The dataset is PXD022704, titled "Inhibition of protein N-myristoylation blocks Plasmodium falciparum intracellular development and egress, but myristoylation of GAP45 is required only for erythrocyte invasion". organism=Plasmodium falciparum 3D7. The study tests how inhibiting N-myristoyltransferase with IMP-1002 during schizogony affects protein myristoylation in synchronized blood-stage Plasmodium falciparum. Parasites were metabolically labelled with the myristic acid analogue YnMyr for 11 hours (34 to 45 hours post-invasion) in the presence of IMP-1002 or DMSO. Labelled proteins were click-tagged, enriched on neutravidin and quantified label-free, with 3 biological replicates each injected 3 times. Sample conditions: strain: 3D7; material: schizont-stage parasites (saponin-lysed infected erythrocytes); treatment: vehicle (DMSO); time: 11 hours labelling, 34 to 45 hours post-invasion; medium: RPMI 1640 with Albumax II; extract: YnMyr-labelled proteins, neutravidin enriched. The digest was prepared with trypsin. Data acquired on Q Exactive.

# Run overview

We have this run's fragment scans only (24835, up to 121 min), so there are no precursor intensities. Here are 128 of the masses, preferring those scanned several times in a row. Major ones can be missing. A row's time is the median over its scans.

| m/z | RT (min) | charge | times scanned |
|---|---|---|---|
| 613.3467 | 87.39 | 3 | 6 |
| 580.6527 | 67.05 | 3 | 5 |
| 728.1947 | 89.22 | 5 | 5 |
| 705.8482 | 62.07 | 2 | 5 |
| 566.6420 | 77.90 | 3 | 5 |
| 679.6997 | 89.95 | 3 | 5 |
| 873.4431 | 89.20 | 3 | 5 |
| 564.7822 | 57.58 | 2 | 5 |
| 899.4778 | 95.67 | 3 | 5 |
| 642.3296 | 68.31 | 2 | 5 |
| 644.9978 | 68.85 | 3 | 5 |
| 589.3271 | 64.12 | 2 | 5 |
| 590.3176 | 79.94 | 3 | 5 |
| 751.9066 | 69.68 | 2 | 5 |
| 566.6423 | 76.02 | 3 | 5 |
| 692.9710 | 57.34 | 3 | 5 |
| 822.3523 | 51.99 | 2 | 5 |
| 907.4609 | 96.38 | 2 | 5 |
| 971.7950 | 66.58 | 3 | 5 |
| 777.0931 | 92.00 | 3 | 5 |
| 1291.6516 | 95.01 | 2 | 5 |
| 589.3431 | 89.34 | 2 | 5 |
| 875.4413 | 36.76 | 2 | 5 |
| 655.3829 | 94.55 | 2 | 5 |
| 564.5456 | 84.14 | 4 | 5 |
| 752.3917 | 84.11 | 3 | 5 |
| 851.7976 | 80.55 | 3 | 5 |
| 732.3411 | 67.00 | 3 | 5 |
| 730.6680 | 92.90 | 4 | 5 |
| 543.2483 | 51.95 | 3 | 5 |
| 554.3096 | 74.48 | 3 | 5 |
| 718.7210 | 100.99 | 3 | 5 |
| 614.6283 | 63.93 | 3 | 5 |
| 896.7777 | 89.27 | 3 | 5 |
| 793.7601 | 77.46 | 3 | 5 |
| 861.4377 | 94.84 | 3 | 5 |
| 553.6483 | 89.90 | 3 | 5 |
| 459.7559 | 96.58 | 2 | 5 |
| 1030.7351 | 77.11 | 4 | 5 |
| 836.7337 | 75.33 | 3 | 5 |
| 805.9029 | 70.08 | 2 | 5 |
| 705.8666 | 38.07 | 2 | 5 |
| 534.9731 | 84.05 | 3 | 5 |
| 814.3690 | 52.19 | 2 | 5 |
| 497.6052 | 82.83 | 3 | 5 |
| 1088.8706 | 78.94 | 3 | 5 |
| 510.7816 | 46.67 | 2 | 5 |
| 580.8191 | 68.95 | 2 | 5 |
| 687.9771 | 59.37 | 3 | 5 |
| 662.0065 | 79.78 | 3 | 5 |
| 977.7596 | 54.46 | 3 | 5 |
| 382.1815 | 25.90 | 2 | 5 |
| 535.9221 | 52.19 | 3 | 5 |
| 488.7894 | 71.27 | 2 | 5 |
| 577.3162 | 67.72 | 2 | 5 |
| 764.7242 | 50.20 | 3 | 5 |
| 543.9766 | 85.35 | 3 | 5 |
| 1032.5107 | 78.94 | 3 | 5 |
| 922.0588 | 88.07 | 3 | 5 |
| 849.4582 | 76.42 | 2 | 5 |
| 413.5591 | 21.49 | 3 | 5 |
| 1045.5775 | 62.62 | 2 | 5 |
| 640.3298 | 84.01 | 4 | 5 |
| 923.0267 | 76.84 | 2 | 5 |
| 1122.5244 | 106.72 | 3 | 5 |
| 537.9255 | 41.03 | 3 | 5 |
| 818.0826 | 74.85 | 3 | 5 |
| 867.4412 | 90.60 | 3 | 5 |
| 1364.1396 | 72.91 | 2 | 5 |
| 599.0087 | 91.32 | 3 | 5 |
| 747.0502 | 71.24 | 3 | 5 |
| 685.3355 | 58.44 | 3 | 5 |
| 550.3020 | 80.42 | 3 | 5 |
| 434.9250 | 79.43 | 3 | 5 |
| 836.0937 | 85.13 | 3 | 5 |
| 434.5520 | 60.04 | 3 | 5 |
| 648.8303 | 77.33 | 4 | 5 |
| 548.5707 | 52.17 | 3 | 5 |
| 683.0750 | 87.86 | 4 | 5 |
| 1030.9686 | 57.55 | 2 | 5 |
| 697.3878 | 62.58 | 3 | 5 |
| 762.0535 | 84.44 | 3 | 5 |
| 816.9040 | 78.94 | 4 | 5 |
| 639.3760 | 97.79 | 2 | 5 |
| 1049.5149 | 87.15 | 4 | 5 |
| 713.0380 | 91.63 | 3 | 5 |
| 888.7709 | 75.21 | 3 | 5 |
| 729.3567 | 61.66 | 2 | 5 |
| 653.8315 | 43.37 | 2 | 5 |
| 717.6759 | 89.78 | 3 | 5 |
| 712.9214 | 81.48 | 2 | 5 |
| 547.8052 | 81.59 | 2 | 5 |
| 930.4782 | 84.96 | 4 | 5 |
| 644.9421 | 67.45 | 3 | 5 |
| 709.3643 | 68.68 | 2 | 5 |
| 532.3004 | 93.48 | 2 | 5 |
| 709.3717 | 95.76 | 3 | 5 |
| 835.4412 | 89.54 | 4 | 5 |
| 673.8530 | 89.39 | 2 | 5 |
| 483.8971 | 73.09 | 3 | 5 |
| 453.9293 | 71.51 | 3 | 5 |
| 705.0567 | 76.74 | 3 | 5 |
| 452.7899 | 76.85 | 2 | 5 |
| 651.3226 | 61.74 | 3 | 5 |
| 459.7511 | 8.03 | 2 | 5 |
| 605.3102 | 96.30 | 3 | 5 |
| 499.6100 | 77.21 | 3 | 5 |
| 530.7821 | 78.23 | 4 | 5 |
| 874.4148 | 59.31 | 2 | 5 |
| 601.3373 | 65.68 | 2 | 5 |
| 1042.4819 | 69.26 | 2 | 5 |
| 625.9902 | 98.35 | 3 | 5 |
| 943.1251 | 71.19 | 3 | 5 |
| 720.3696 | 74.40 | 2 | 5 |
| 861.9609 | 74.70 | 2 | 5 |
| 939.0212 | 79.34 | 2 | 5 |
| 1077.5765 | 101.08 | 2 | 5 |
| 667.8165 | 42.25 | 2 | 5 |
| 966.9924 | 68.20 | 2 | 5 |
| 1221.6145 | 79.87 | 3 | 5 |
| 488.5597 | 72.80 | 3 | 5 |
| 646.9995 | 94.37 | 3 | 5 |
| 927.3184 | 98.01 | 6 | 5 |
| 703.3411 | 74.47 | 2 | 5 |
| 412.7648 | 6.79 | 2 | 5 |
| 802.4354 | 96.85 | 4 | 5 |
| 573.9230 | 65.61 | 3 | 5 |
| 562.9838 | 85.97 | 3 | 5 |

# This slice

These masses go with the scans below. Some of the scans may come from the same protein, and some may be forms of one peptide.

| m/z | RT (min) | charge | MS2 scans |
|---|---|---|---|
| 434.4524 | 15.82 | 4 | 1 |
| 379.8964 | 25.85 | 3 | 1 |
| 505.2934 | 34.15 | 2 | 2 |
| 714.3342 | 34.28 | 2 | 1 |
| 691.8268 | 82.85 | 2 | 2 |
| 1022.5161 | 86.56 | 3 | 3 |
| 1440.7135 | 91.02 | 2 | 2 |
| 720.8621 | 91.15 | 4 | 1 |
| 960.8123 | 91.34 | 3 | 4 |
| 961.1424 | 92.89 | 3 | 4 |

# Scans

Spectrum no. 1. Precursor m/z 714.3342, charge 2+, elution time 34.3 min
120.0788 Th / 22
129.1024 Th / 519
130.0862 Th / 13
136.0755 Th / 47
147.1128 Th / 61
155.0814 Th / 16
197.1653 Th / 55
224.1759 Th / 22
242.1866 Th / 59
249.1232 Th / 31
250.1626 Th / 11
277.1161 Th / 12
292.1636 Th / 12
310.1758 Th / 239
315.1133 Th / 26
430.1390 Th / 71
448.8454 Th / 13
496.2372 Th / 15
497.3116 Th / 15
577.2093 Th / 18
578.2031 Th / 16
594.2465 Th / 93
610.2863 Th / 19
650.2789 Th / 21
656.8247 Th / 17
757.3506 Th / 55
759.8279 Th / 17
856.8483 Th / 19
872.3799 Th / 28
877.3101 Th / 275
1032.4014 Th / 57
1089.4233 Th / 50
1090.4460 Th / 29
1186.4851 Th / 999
Call: KIPGC(cam)DFNADYK
Confidence: high
From: Merozoite surface protein P38 (PFS38, Q8I423)
Matched peaks: 147.11: y1, 310.18: y2, 496.24: y4, 610.29: y5, 757.35: y6, 872.38: y7, 1032.40: y8, 1089.42: y9, 1186.49: y10, 650.28: y11^2, 242.19: b2, 129.10: y1-H2O, 130.09: y1-NH3, 292.16: y2-H2O, 224.18: b2-H2O, 155.08: int PG, 315.11: int PGC(cam), 430.14: int PGC(cam)D, 577.21: int PGC(cam)DF, 120.08: imm F, 136.08: imm Y

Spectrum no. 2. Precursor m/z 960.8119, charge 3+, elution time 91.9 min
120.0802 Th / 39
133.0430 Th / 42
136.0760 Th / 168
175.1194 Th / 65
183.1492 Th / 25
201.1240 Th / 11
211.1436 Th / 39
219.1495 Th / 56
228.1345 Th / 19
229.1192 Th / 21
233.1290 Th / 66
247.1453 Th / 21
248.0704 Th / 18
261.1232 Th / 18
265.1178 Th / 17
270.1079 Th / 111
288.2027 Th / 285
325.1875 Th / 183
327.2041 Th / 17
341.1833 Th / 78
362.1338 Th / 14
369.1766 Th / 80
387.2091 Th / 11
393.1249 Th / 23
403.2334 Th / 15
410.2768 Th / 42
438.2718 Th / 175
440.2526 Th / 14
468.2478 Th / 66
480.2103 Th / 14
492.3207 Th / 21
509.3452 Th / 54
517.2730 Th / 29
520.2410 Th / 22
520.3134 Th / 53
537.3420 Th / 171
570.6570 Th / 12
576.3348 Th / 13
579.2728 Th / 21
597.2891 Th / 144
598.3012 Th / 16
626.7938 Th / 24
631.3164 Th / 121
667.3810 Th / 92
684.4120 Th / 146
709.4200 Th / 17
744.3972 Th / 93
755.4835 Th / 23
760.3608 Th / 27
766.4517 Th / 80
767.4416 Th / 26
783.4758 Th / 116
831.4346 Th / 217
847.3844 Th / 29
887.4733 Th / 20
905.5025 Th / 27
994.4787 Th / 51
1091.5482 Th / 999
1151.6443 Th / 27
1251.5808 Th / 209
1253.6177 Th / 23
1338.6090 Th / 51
Call: FVPLNLVPGDVVEYSC(cam)PYSLNNDIR
Confidence: high
From: Merozoite surface protein P38 (PFS38, Q8I423)
Matched peaks: 175.12: y1, 288.20: y2, 403.23: y3, 517.27: y4, 631.32: y5, 744.40: y6, 831.43: y7, 1091.55: y9, 1251.58: y10, 1338.61: y11, 247.15: b2, 684.41: b6, 783.48: b7, 1151.64: b11, 667.38: b6-NH3, 766.45: b7-NH3, 219.15: a2, 755.48: a7, 183.15: int PL-CO, 201.12: int SL, 211.14: int PL, 228.13: int LN, 229.12: int VE, 233.13: int PY-CO, 248.07: int SC(cam), 261.12: int PY, 270.11: int PGD, 325.19: int PLN, 327.20: int NLV, 369.18: int VPGD, 438.27: int PLNL, 468.25: int PGDVV, 537.34: int PLNLV, 597.29: int PGDVVE, 120.08: imm F, 133.04: imm C(cam), 136.08: imm Y

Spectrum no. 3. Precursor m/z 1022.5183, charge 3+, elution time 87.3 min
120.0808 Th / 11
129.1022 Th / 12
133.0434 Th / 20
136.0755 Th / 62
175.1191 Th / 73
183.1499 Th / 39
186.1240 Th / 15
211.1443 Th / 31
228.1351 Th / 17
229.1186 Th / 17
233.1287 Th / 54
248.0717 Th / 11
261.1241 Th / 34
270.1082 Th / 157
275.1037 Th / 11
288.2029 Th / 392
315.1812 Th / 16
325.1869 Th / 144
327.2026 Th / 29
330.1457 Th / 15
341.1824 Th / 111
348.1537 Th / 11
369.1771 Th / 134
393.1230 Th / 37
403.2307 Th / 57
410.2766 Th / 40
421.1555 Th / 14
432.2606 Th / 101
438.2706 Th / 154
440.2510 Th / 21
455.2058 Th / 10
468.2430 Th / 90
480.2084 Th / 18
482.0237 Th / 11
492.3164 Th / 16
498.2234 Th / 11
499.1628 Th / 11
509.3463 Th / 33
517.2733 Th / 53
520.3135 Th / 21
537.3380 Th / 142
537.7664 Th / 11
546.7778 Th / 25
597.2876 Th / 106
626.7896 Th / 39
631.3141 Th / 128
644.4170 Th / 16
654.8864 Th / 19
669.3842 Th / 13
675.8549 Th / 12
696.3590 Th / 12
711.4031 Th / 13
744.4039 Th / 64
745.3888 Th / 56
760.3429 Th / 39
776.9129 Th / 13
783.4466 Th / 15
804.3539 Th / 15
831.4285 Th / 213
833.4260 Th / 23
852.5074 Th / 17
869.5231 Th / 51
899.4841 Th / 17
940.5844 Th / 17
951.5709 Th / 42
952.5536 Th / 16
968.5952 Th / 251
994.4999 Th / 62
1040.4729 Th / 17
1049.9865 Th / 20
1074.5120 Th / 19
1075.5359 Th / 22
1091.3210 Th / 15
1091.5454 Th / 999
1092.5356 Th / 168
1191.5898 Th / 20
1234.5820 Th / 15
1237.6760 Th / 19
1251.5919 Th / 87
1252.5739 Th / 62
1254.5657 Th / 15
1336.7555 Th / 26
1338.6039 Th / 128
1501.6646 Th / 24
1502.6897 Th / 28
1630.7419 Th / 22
Against scan 2, the neutral mass is about 185.12 Da heavier. The peaks in common include scan 2's y3, y4, y5, y6, y7, y9, y10 and y11. Moved by the same mass: scan 2's b2 to 432.26 (b4 here), b6 to 869.52 (b8 here), b7 to 968.60 (b9 here), b11 to 1336.76 (b13 here).
Call: GKFVPLNLVPGDVVEYSC(cam)PYSLNNDIR
Confidence: high
From: Merozoite surface protein P38 (PFS38, Q8I423)
Matched peaks: 175.12: y1, 288.20: y2, 403.23: y3, 517.27: y4, 631.31: y5, 744.40: y6, 831.43: y7, 994.50: y8, 1091.55: y9, 1251.59: y10, 1338.60: y11, 1501.66: y12, 1630.74: y13, 186.12: b2, 432.26: b4, 869.52: b8, 968.60: b9, 1237.68: b12, 1336.76: b13, 1074.51: y9-NH3, 537.77: y9-NH3^2, 1040.47: y18-H2O^2, 315.18: b3-H2O, 852.51: b8-NH3, 951.57: b9-NH3, 899.48: b17-NH3^2, 183.15: int PL-CO, 211.14: int PL, 228.14: int LN, 229.12: int VE, 233.13: int PY-CO, 248.07: int SC(cam), 261.12: int PY, 270.11: int PGD, 325.19: int PLN, 327.20: int NLV, 330.15: int PYS-H2O, 348.15: int PYS, 369.18: int VPGD, 421.16: int C(cam)PY, 438.27: int PLNL, 468.24: int PGDVV, 537.34: int PLNLV, 597.29: int PGDVVE, 120.08: imm F, 133.04: imm C(cam), 136.08: imm Y

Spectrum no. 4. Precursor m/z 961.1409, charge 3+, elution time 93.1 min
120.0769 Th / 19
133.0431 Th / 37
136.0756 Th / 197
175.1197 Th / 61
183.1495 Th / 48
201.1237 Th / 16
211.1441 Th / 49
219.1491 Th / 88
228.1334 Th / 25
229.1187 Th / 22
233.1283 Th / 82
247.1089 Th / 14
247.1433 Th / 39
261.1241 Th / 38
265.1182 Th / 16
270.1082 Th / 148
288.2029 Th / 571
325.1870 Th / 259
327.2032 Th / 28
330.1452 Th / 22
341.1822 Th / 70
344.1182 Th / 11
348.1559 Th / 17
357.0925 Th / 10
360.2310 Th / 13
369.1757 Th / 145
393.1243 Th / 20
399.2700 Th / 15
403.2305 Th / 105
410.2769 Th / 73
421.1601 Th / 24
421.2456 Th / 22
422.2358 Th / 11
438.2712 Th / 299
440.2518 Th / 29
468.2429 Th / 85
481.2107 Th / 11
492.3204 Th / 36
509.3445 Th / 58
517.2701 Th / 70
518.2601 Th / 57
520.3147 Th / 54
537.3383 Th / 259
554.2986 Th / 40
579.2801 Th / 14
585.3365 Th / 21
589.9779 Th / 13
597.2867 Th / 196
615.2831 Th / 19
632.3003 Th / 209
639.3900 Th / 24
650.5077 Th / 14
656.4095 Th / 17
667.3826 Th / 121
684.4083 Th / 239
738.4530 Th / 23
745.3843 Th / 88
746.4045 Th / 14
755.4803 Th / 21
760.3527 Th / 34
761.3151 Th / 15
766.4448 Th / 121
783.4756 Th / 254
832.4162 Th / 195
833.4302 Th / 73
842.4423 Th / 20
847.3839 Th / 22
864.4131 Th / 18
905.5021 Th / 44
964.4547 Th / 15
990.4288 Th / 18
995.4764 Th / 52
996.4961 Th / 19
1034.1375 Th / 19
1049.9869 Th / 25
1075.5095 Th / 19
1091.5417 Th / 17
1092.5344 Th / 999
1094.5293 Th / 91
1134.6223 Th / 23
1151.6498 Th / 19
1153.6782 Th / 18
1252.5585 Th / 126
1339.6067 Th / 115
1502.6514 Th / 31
Compared with scan 2, this peptide measures about 0.99 Da heavier. Shared peaks include scan 2's b2, b6, b7, b11, y1, y2 and y3. Moved by the same mass: scan 2's y4 to 518.26, y5 to 632.30, y6 to 745.38, y7 to 832.42, y9 to 1092.53.
Call: FVPLNLVPGDVVEYSC(cam)PYSLNN(deam)DIR
Confidence: low
Alternatives: FVPLNLVPGDVVEYSC(cam)PYSLN(deam)NDIR (low)
From: Merozoite surface protein P38 (PFS38, Q8I423)
Matched peaks (first sequence): 175.12: y1, 288.20: y2, 403.23: y3, 518.26: y4, 632.30: y5, 745.38: y6, 832.42: y7, 995.48: y8, 1092.53: y9, 1252.56: y10, 1339.61: y11, 1502.65: y12, 1049.99: y18^2, 247.14: b2, 684.41: b6, 783.48: b7, 1151.65: b11, 615.28: y5-NH3, 1075.51: y9-NH3, 554.30: b5-NH3, 667.38: b6-NH3, 766.44: b7-NH3, 1134.62: b11-NH3, 219.15: a2, 656.41: a6, 755.48: a7, 183.15: int PL-CO, 201.12: int SL, 211.14: int PL, 228.13: int LN, 229.12: int VE, 233.13: int PY-CO, 261.12: int PY, 270.11: int PGD, 325.19: int PLN, 327.20: int NLV, 330.15: int PYS-H2O, 348.16: int PYS, 369.18: int VPGD, 438.27: int PLNL, 468.24: int PGDVV, 537.34: int PLNLV, 597.29: int PGDVVE, 133.04: imm C(cam), 136.08: imm Y

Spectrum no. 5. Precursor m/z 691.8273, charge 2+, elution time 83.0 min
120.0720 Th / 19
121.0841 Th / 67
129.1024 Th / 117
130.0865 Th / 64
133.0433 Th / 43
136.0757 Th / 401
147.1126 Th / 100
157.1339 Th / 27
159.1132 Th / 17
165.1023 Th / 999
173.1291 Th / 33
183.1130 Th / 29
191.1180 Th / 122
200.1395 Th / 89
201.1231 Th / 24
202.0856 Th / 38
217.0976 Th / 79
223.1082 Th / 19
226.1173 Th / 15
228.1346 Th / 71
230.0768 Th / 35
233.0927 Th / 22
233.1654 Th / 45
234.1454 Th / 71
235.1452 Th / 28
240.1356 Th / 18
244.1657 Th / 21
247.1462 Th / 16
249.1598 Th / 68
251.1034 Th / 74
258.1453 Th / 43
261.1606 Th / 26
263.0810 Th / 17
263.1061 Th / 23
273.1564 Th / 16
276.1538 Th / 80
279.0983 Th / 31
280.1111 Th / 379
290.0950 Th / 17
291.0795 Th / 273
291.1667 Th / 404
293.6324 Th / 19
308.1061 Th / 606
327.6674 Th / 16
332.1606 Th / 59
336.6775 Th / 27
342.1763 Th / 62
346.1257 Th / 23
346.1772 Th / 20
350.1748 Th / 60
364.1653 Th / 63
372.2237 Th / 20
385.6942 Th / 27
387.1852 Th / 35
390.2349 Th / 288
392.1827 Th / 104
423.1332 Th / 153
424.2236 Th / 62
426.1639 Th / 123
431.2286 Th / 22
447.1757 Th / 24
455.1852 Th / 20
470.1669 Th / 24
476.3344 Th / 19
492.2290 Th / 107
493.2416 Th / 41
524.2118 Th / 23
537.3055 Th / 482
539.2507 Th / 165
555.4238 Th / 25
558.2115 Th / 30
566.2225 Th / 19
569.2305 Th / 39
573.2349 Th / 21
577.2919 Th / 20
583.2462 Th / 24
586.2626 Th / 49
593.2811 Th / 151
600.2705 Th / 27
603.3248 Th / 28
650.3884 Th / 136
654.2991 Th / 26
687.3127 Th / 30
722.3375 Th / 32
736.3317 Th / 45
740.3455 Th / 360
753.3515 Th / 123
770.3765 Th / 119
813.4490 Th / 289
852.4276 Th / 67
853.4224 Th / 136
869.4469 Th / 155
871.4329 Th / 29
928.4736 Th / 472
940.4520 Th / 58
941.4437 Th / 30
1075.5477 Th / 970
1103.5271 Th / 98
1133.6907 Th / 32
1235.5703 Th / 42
Call: FC(cam)FDYIFVGSK
Confidence: high
From: Merozoite surface protein P38 (PFS38, Q8I423)
Matched peaks: 147.11: y1, 234.15: y2, 291.17: y3, 390.23: y4, 537.31: y5, 650.39: y6, 813.45: y7, 928.47: y8, 1075.55: y9, 1235.57: y10, 308.11: b2, 129.10: y1-H2O, 130.09: y1-NH3, 273.16: y3-H2O, 372.22: y4-H2O, 290.10: b2-H2O, 280.11: a2, 233.17: int IF-CO, 247.15: int FV, 251.10: int DY-CO, 261.16: int IF, 279.10: int DY, 392.18: int DYI, 423.13: int C(cam)FD, 424.22: int YIF, 426.16: int FDY, 539.25: int FDYI, 133.04: imm C(cam), 136.08: imm Y
Likely interfering peptide: VSGNNNIAVVYSIFTSEEK [z=3] - 276.15: y2, 492.23: y4, 586.26: b6, 593.28: y5, 740.35: y6, 770.38: b8, 869.45: b9, 1103.53: y9

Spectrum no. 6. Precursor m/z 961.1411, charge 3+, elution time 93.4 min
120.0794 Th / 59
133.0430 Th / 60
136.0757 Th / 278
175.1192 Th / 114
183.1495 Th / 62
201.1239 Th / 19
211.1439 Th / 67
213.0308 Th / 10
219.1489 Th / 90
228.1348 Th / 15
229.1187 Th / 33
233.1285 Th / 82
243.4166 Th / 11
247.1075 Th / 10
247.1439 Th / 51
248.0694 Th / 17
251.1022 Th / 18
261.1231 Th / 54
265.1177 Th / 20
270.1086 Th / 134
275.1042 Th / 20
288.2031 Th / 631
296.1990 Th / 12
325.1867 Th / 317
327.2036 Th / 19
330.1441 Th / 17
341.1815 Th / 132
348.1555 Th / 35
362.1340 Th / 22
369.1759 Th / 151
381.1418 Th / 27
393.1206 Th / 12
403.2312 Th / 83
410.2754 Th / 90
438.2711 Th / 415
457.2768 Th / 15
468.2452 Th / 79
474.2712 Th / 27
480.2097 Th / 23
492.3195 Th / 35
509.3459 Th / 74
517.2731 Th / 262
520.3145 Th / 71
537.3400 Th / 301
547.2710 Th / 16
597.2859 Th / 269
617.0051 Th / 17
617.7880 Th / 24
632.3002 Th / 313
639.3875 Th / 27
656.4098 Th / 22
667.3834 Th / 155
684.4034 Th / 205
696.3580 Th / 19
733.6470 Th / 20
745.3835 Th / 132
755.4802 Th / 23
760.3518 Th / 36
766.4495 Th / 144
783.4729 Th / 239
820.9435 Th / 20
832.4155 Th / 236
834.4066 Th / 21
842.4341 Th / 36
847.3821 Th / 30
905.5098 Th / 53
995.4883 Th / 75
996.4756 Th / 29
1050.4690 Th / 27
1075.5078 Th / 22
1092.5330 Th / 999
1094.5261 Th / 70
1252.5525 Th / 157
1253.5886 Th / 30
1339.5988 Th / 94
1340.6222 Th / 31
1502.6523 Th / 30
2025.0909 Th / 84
Against scan 2, the neutral mass is about 0.99 Da heavier. Recurring here: that scan's b2, b6, b7, y1, y2, y3 and y4. Shifted by that mass: that scan's y5 to 632.30, y6 to 745.38, y7 to 832.42, y9 to 1092.53, y10 to 1252.55.
Call: FVPLNLVPGDVVEYSC(cam)PYSLN(deam)NDIR
Confidence: fairly high
From: Merozoite surface protein P38 (PFS38, Q8I423)
Matched peaks: 175.12: y1, 288.20: y2, 403.23: y3, 517.27: y4, 632.30: y5, 745.38: y6, 832.42: y7, 995.49: y8, 1092.53: y9, 1252.55: y10, 1339.60: y11, 1502.65: y12, 247.14: b2, 457.28: b4, 684.40: b6, 783.47: b7, 1075.51: y9-NH3, 617.79: y10-H2O^2, 667.38: b6-NH3, 766.45: b7-NH3, 219.15: a2, 656.41: a6, 755.48: a7, 183.15: int PL-CO, 201.12: int SL, 211.14: int PL, 228.13: int LN, 229.12: int VE, 233.13: int PY-CO, 248.07: int SC(cam), 251.10: int YS, 261.12: int PY, 270.11: int PGD, 325.19: int PLN, 327.20: int NLV, 330.14: int PYS-H2O, 348.16: int PYS, 369.18: int VPGD, 438.27: int PLNL, 468.25: int PGDVV, 537.34: int PLNLV, 597.29: int PGDVVE, 120.08: imm F, 133.04: imm C(cam), 136.08: imm Y

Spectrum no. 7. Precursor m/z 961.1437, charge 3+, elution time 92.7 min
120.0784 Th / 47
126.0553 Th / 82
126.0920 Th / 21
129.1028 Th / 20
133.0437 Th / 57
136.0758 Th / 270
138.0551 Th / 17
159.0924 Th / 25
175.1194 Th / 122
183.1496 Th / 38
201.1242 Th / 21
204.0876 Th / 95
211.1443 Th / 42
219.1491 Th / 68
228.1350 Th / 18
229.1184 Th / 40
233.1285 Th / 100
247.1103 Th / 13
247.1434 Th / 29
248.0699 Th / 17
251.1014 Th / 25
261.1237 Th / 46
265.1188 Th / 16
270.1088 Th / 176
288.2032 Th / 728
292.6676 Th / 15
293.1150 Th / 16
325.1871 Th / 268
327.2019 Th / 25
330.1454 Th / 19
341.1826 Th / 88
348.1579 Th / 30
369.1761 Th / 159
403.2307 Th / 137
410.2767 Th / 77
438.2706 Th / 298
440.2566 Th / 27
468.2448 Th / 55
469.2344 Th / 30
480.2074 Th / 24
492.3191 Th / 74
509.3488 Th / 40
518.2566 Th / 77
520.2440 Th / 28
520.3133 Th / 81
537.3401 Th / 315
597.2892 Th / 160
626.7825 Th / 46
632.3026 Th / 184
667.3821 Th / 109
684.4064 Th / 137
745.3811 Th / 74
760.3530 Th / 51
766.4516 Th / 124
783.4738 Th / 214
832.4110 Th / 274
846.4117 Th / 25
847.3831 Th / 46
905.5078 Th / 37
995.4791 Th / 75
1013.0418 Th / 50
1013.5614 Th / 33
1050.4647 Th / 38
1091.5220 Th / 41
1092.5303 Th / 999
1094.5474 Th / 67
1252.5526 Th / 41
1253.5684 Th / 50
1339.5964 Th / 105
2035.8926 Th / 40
The same precursor as scan 6. A modification may sit on another residue here, which would move the fragments between the two sites. Shared peaks include scan 6's y3, y5, y6, y7, y8, y9, y10 and y11.
Call: FVPLNLVPGDVVEYSC(cam)PYSLNN(deam)DIR
Confidence: high
From: Merozoite surface protein P38 (PFS38, Q8I423)
Matched peaks: 175.12: y1, 288.20: y2, 403.23: y3, 518.26: y4, 632.30: y5, 745.38: y6, 832.41: y7, 995.48: y8, 1092.53: y9, 1252.55: y10, 626.78: y10^2, 1339.60: y11, 247.14: b2, 684.41: b6, 783.47: b7, 667.38: b6-NH3, 766.45: b7-NH3, 219.15: a2, 183.15: int PL-CO, 201.12: int SL, 211.14: int PL, 228.14: int LN, 229.12: int VE, 233.13: int PY-CO, 248.07: int SC(cam), 251.10: int YS, 261.12: int PY, 265.12: int EY-CO, 270.11: int PGD, 293.12: int EY, 325.19: int PLN, 327.20: int NLV, 330.15: int PYS-H2O, 348.16: int PYS, 369.18: int VPGD, 438.27: int PLNL, 468.24: int PGDVV, 537.34: int PLNLV, 597.29: int PGDVVE, 120.08: imm F, 133.04: imm C(cam), 136.08: imm Y

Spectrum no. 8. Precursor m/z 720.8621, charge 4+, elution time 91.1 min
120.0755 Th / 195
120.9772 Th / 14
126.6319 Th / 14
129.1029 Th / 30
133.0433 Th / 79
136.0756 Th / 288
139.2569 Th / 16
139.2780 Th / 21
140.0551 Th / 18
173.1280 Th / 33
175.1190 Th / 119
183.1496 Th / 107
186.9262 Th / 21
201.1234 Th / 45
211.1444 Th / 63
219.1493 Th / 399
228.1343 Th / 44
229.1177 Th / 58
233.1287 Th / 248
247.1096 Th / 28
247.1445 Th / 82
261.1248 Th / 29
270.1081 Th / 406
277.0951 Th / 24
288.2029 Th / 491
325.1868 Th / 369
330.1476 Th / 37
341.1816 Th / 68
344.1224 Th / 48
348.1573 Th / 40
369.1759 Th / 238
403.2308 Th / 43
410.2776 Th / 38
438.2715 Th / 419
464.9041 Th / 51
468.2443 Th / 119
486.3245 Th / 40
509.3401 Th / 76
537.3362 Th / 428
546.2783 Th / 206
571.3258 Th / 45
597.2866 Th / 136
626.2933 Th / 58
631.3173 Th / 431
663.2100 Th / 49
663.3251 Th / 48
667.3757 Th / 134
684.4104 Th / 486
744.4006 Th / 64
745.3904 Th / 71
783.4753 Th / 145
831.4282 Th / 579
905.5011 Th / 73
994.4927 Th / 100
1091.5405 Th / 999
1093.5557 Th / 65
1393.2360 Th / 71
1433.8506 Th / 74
Same neutral mass as scan 2, at another charge. The peaks in common include that scan's b7, y1, y2, y3, y5, y6, y7 and y9.
Call: FVPLNLVPGDVVEYSC(cam)PYSLNNDIR
Confidence: high
From: Merozoite surface protein P38 (PFS38, Q8I423)
Matched peaks: 175.12: y1, 288.20: y2, 403.23: y3, 631.32: y5, 744.40: y6, 831.43: y7, 994.49: y8, 1091.54: y9, 546.28: y9^2, 626.29: y10^2, 247.14: b2, 571.33: b5, 684.41: b6, 783.48: b7, 667.38: b6-NH3, 219.15: a2, 173.13: int SL-CO, 183.15: int PL-CO, 201.12: int SL, 211.14: int PL, 228.13: int LN, 229.12: int VE, 233.13: int PY-CO, 261.12: int PY, 270.11: int PGD, 325.19: int PLN, 330.15: int PYS-H2O, 344.12: int NND, 348.16: int PYS, 369.18: int VPGD, 438.27: int PLNL, 468.24: int PGDVV, 537.34: int PLNLV, 597.29: int PGDVVE, 133.04: imm C(cam), 136.08: imm Y

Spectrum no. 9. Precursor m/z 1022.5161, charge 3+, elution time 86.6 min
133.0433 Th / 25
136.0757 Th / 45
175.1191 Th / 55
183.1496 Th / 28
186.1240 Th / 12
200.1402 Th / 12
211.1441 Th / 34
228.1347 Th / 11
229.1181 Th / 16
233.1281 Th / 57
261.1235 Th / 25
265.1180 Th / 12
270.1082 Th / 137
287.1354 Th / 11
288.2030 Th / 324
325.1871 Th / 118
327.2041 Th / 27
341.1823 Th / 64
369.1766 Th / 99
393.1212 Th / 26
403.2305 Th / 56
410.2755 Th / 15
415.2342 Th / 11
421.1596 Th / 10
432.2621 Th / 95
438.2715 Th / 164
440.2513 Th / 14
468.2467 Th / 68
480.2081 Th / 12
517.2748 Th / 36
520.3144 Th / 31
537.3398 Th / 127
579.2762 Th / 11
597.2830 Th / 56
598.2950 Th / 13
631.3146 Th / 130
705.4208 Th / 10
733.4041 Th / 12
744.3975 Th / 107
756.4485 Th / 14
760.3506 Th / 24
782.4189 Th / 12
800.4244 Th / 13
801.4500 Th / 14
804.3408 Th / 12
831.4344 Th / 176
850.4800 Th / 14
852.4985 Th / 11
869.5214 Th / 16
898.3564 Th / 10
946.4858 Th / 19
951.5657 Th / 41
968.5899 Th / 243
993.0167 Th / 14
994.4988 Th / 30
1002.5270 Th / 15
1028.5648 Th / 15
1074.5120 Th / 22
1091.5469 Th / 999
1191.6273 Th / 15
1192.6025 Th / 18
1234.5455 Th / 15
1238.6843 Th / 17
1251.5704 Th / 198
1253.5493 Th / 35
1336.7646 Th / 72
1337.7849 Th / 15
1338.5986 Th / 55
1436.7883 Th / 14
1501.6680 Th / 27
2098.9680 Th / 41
The same precursor as scan 3. Recurring here: that scan's y5, y6, y7, y8, y9, y10, y11 and y12.
Call: GKFVPLNLVPGDVVEYSC(cam)PYSLNNDIR
Confidence: high
From: Merozoite surface protein P38 (PFS38, Q8I423)
Matched peaks: 175.12: y1, 288.20: y2, 403.23: y3, 517.27: y4, 631.31: y5, 744.40: y6, 831.43: y7, 994.50: y8, 1091.55: y9, 1251.57: y10, 1338.60: y11, 1501.67: y12, 186.12: b2, 432.26: b4, 756.45: b7, 869.52: b8, 968.59: b9, 1336.76: b13, 1074.51: y9-NH3, 1234.55: y10-NH3, 415.23: b4-NH3, 852.50: b8-NH3, 951.57: b9-NH3, 183.15: int PL-CO, 200.14: int LN-CO, 211.14: int PL, 228.13: int LN, 229.12: int VE, 233.13: int PY-CO, 261.12: int PY, 270.11: int PGD, 325.19: int PLN, 327.20: int NLV, 369.18: int VPGD, 438.27: int PLNL, 468.25: int PGDVV, 537.34: int PLNLV, 133.04: imm C(cam), 136.08: imm Y

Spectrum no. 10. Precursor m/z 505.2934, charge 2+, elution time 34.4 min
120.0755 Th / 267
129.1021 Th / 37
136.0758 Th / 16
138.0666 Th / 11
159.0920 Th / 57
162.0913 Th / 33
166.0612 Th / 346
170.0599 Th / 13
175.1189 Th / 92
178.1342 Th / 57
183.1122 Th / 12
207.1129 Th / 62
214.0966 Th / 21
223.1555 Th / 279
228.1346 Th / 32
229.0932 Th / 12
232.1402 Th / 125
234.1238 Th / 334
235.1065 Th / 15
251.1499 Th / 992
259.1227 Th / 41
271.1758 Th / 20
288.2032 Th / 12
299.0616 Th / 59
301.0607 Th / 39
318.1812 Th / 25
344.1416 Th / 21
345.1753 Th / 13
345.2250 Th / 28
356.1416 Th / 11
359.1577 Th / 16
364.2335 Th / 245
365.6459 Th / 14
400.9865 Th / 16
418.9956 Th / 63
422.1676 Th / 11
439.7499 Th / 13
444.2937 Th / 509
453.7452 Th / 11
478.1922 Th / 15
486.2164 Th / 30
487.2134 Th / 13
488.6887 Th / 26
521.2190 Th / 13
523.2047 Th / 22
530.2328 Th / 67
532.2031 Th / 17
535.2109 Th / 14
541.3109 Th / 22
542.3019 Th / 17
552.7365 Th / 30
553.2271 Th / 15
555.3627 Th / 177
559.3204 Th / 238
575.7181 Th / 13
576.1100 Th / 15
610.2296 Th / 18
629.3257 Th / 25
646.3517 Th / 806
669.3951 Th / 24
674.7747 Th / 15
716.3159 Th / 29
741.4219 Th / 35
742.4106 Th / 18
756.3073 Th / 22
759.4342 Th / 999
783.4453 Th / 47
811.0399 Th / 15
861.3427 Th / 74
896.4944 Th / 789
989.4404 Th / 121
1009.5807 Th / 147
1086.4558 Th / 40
Call: IHISN(deam)GVLR
Confidence: high
From: Merozoite surface protein P38 (PFS38, Q8I423)
Matched peaks: 175.12: y1, 288.20: y2, 444.29: y4, 559.32: y5, 646.35: y6, 759.43: y7, 896.49: y8, 251.15: b2, 364.23: b3, 271.18: y2-NH3, 629.33: y6-NH3, 741.42: y7-H2O, 742.41: y7-NH3, 439.75: y8-H2O^2, 223.16: a2, 1009.58: prec, 359.16: int SN(deam)GV

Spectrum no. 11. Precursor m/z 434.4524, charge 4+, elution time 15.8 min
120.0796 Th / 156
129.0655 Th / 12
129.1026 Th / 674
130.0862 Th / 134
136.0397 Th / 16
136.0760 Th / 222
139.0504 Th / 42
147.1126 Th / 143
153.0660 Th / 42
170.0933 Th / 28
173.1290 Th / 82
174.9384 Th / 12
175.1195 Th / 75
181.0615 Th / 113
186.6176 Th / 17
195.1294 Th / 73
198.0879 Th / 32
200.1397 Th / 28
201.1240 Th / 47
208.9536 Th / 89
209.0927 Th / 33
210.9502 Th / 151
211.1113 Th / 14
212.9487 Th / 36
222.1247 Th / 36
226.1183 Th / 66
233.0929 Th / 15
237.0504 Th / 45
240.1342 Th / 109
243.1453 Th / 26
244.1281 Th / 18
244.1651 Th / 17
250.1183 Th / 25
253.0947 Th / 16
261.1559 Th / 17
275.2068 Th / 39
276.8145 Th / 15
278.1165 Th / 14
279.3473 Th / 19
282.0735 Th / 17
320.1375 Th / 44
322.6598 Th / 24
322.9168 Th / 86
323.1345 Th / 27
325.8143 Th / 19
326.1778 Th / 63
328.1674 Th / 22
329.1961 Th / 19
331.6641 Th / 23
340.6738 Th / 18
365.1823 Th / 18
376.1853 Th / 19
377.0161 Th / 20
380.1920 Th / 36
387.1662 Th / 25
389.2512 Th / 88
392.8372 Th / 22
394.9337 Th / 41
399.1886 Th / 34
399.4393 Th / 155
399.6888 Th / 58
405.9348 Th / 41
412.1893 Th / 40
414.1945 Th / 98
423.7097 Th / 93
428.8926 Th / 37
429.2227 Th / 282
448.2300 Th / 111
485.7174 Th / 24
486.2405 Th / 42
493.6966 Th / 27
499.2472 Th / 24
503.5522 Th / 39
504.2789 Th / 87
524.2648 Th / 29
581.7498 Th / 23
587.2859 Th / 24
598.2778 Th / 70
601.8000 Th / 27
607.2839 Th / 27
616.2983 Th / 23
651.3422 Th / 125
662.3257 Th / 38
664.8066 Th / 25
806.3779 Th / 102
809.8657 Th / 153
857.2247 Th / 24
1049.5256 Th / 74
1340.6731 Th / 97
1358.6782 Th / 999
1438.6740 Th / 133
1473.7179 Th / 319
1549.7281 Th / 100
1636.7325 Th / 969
Call: NM(ox)N(deam)GVEREHFDNKK
Confidence: medium
Alternatives: N(deam)M(ox)NGVEREHFDNKK (very low)
From: Merozoite surface protein P38 (PFS38, Q8I423)
Matched peaks (first sequence): 147.11: y1, 275.21: y2, 389.25: y3, 195.13: y3^2, 504.28: y4, 651.34: y5, 326.18: y5^2, 601.80: y9^2, 1358.68: y11, 1473.72: y12, 129.10: y1-H2O, 130.09: y1-NH3, 186.62: y3-NH3^2, 244.13: y4-NH3^2, 1340.67: y11-H2O, 198.09: b2-CH4SO, 120.08: imm F

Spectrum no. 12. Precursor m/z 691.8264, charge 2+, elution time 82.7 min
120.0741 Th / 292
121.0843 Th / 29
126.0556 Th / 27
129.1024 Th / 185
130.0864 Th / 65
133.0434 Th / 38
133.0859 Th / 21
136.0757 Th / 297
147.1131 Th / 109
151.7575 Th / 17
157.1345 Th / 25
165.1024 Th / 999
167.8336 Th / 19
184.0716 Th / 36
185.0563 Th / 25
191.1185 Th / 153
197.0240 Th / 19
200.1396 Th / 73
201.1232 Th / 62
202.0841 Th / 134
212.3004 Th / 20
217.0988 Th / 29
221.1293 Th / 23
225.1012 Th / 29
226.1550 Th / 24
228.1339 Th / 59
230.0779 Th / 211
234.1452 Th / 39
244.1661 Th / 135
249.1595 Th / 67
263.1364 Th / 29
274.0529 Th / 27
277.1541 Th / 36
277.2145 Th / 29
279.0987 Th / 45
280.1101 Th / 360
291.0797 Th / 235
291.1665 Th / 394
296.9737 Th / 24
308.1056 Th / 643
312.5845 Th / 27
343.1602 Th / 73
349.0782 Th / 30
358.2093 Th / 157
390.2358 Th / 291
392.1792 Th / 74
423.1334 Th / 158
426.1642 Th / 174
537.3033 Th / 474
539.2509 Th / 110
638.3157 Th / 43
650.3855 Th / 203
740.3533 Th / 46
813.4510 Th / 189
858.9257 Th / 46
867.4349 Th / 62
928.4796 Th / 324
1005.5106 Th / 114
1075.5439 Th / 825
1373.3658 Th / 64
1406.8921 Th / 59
The same precursor as scan 5 and at about the same time. Recurring here: scan 5's y2, y3, y4, y5, y6, y7, y8 and y9.
Call: FC(cam)FDYIFVGSK
Confidence: high
From: Merozoite surface protein P38 (PFS38, Q8I423)
Matched peaks: 147.11: y1, 234.15: y2, 291.17: y3, 390.24: y4, 537.30: y5, 650.39: y6, 813.45: y7, 928.48: y8, 1075.54: y9, 308.11: b2, 129.10: y1-H2O, 130.09: y1-NH3, 280.11: a2, 249.16: int YI-CO, 277.15: int YI, 279.10: int DY, 392.18: int DYI, 423.13: int C(cam)FD, 426.16: int FDY, 539.25: int FDYI, 133.04: imm C(cam), 136.08: imm Y

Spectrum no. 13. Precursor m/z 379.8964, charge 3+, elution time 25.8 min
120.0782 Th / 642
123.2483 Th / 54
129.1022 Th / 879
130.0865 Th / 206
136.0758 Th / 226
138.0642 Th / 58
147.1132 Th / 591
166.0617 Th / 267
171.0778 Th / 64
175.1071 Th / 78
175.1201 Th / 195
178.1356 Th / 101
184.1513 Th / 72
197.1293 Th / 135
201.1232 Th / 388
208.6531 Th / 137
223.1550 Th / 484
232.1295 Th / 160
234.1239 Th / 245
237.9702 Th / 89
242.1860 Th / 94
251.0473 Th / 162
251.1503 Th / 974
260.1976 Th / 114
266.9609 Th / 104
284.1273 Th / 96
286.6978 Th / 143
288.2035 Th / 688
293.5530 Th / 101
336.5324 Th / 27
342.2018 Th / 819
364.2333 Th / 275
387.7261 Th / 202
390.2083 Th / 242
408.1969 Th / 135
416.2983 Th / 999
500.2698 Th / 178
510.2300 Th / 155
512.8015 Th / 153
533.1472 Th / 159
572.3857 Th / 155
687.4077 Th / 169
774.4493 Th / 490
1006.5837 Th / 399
Against scan 10, this peptide measures about 128.10 Da heavier. The peaks in common include scan 10's b2 and b3. Shifted by that mass: scan 10's y2 to 416.30 (y3 here), y4 to 572.39 (y5 here), y5 to 687.41 (y6 here), y6 to 774.45 (y7 here).
Call: IHISN(deam)GVLRK
Confidence: fairly high
From: Merozoite surface protein P38 (PFS38, Q8I423)
Matched peaks: 147.11: y1, 416.30: y3, 208.65: y3^2, 572.39: y5, 286.70: y5^2, 687.41: y6, 774.45: y7, 387.73: y7^2, 512.80: y9^2, 342.20: y9^3, 251.15: b2, 364.23: b3, 129.10: y1-H2O, 130.09: y1-NH3, 1006.58: y9-H2O, 223.16: a2, 201.12: int IS

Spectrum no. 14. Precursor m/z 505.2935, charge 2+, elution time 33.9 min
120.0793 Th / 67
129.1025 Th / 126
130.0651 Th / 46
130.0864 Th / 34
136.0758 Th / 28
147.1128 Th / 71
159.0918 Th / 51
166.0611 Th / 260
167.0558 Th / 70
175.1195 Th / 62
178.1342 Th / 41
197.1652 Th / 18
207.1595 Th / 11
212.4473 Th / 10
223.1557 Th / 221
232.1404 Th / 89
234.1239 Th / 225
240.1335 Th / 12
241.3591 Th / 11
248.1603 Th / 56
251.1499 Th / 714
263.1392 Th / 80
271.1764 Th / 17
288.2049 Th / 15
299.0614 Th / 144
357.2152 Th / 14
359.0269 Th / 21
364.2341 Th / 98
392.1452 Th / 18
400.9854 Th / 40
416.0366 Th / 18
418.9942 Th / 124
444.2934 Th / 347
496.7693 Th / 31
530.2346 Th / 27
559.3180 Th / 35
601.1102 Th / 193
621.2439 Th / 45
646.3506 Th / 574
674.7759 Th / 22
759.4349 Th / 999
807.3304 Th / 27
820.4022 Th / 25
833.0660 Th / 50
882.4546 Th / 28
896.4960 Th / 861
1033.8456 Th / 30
Same precursor as scan 10. The peaks in common include that scan's b3, y1, y2, y4, y5, y6, y7 and y8.
Call: IHISN(deam)GVLR
Confidence: high
From: Merozoite surface protein P38 (PFS38, Q8I423)
Matched peaks: 175.12: y1, 288.20: y2, 444.29: y4, 559.32: y5, 646.35: y6, 759.43: y7, 896.50: y8, 251.15: b2, 364.23: b3, 271.18: y2-NH3, 223.16: a2

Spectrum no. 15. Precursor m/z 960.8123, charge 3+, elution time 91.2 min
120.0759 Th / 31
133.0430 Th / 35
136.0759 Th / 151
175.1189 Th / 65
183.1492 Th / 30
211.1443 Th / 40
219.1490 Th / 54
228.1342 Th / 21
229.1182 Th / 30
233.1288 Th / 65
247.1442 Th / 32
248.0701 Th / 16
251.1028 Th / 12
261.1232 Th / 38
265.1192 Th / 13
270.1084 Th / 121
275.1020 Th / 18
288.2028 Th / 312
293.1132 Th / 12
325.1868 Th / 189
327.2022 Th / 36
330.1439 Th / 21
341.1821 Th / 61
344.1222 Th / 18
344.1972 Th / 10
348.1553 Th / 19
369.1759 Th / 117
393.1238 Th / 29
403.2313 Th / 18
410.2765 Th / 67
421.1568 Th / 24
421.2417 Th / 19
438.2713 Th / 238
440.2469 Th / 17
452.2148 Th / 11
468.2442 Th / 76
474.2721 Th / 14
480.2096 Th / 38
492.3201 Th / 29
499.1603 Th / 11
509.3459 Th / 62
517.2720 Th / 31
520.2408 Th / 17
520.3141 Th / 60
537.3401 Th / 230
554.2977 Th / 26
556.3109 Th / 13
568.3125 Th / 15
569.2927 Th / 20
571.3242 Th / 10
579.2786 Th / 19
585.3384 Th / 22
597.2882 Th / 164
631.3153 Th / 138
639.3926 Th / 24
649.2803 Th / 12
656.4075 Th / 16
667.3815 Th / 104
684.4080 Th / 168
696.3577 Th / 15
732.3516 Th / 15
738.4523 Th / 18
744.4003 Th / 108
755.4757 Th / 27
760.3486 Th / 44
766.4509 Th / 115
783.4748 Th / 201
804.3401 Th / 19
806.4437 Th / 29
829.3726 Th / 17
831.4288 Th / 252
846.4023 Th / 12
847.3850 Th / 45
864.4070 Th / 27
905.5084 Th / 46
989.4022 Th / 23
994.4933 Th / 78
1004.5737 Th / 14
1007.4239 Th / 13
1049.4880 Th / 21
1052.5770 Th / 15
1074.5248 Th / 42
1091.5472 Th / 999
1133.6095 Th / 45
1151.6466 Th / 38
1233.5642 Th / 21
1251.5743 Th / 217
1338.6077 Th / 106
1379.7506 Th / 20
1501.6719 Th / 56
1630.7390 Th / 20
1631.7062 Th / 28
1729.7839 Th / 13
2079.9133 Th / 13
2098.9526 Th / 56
Same precursor as scan 2. The peaks in common include that scan's y3, y4, y5, y6, y7, y9, y10 and y11.
Call: FVPLNLVPGDVVEYSC(cam)PYSLNNDIR
Confidence: high
From: Merozoite surface protein P38 (PFS38, Q8I423)
Matched peaks: 175.12: y1, 288.20: y2, 403.23: y3, 517.27: y4, 631.32: y5, 744.40: y6, 831.43: y7, 994.49: y8, 1091.55: y9, 1251.57: y10, 1338.61: y11, 1501.67: y12, 1729.78: y14, 1049.49: y18^2, 247.14: b2, 344.20: b3, 571.32: b5, 684.41: b6, 783.47: b7, 1052.58: b10, 1151.65: b11, 1379.75: b13, 1074.52: y9-NH3, 1233.56: y10-H2O, 554.30: b5-NH3, 667.38: b6-NH3, 766.45: b7-NH3, 219.15: a2, 755.48: a7, 183.15: int PL-CO, 211.14: int PL, 228.13: int LN, 229.12: int VE, 233.13: int PY-CO, 248.07: int SC(cam), 251.10: int YS, 261.12: int PY, 265.12: int EY-CO, 270.11: int PGD, 275.10: int EY-H2O, 293.11: int EY, 325.19: int PLN, 327.20: int NLV, 330.14: int PYS-H2O, 344.12: int NND, 348.16: int PYS, 369.18: int VPGD, 421.16: int C(cam)PY, 438.27: int PLNL, 468.24: int PGDVV, 537.34: int PLNLV, 597.29: int PGDVVE, 133.04: imm C(cam), 136.08: imm Y

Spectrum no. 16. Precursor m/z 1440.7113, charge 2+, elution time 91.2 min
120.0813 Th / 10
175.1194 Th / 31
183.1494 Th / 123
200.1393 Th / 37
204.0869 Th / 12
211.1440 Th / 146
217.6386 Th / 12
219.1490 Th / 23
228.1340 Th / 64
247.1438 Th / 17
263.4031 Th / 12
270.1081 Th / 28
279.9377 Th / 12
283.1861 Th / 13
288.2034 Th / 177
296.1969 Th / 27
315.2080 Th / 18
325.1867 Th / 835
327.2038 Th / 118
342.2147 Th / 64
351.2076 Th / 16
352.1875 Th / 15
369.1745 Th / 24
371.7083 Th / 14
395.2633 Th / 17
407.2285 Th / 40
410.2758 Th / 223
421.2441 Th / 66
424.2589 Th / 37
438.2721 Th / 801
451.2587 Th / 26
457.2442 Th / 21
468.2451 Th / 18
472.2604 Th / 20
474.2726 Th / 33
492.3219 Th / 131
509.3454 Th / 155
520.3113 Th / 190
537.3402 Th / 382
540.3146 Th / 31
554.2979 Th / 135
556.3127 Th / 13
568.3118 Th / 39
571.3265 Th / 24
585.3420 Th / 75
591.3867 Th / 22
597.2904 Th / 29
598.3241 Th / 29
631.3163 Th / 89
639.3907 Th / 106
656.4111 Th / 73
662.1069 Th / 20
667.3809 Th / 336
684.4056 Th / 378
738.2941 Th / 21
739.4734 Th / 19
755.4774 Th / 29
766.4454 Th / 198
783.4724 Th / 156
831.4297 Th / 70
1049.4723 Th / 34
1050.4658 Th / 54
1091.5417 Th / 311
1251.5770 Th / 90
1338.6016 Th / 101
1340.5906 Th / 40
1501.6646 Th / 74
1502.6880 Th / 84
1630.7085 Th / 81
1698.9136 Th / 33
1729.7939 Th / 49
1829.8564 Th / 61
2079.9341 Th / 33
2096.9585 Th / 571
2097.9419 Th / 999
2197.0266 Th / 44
The same neutral mass as scan 2, in a different charge state. Recurring here: scan 2's b7, y1, y2, y5, y7, y9, y10 and y11.
Call: FVPLNLVPGDVVEYSC(cam)PYSLNNDIR
Confidence: high
From: Merozoite surface protein P38 (PFS38, Q8I423)
Matched peaks: 175.12: y1, 288.20: y2, 631.32: y5, 831.43: y7, 1091.54: y9, 1251.58: y10, 1338.60: y11, 1501.66: y12, 1630.71: y13, 1729.79: y14, 2097.94: y18, 1049.47: y18^2, 2197.03: y19, 247.14: b2, 571.33: b5, 684.41: b6, 783.47: b7, 2079.93: y18-H2O, 554.30: b5-NH3, 667.38: b6-NH3, 766.45: b7-NH3, 219.15: a2, 656.41: a6, 755.48: a7, 183.15: int PL-CO, 200.14: int LN-CO, 211.14: int PL, 228.13: int LN, 270.11: int PGD, 325.19: int PLN, 327.20: int NLV, 369.17: int VPGD, 438.27: int PLNL, 468.25: int PGDVV, 537.34: int PLNLV, 597.29: int PGDVVE, 120.08: imm F

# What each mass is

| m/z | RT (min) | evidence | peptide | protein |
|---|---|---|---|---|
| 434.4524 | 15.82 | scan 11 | NM(ox)N(deam)GVEREHFDNKK (uncertain) | PFS38 |
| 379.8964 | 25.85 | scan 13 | IHISN(deam)GVLRK | PFS38 |
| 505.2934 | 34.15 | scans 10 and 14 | IHISN(deam)GVLR | PFS38 |
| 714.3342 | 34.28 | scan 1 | KIPGC(cam)DFNADYK | PFS38 |
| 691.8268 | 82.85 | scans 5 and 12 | FC(cam)FDYIFVGSK | PFS38 |
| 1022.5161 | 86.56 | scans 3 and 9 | GKFVPLNLVPGDVVEYSC(cam)PYSLNNDIR | PFS38 |
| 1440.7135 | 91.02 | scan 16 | FVPLNLVPGDVVEYSC(cam)PYSLNNDIR | PFS38 |
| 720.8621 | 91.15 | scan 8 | FVPLNLVPGDVVEYSC(cam)PYSLNNDIR | PFS38 |
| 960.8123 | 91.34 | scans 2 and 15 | FVPLNLVPGDVVEYSC(cam)PYSLNNDIR | PFS38 |
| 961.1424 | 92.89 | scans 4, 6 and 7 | FVPLNLVPGDVVEYSC(cam)PYSLNN(deam)DIR | PFS38 |

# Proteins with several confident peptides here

- Scans 1, 2, 3, 4, 5, 6, 7, 8, 9, 10, 11, 12, 13, 14, 15 and 16: 7 peptides of Merozoite surface protein P38 (PFS38, Q8I423). These scans cover residues 35-86 and 144-164 of its 349 residues.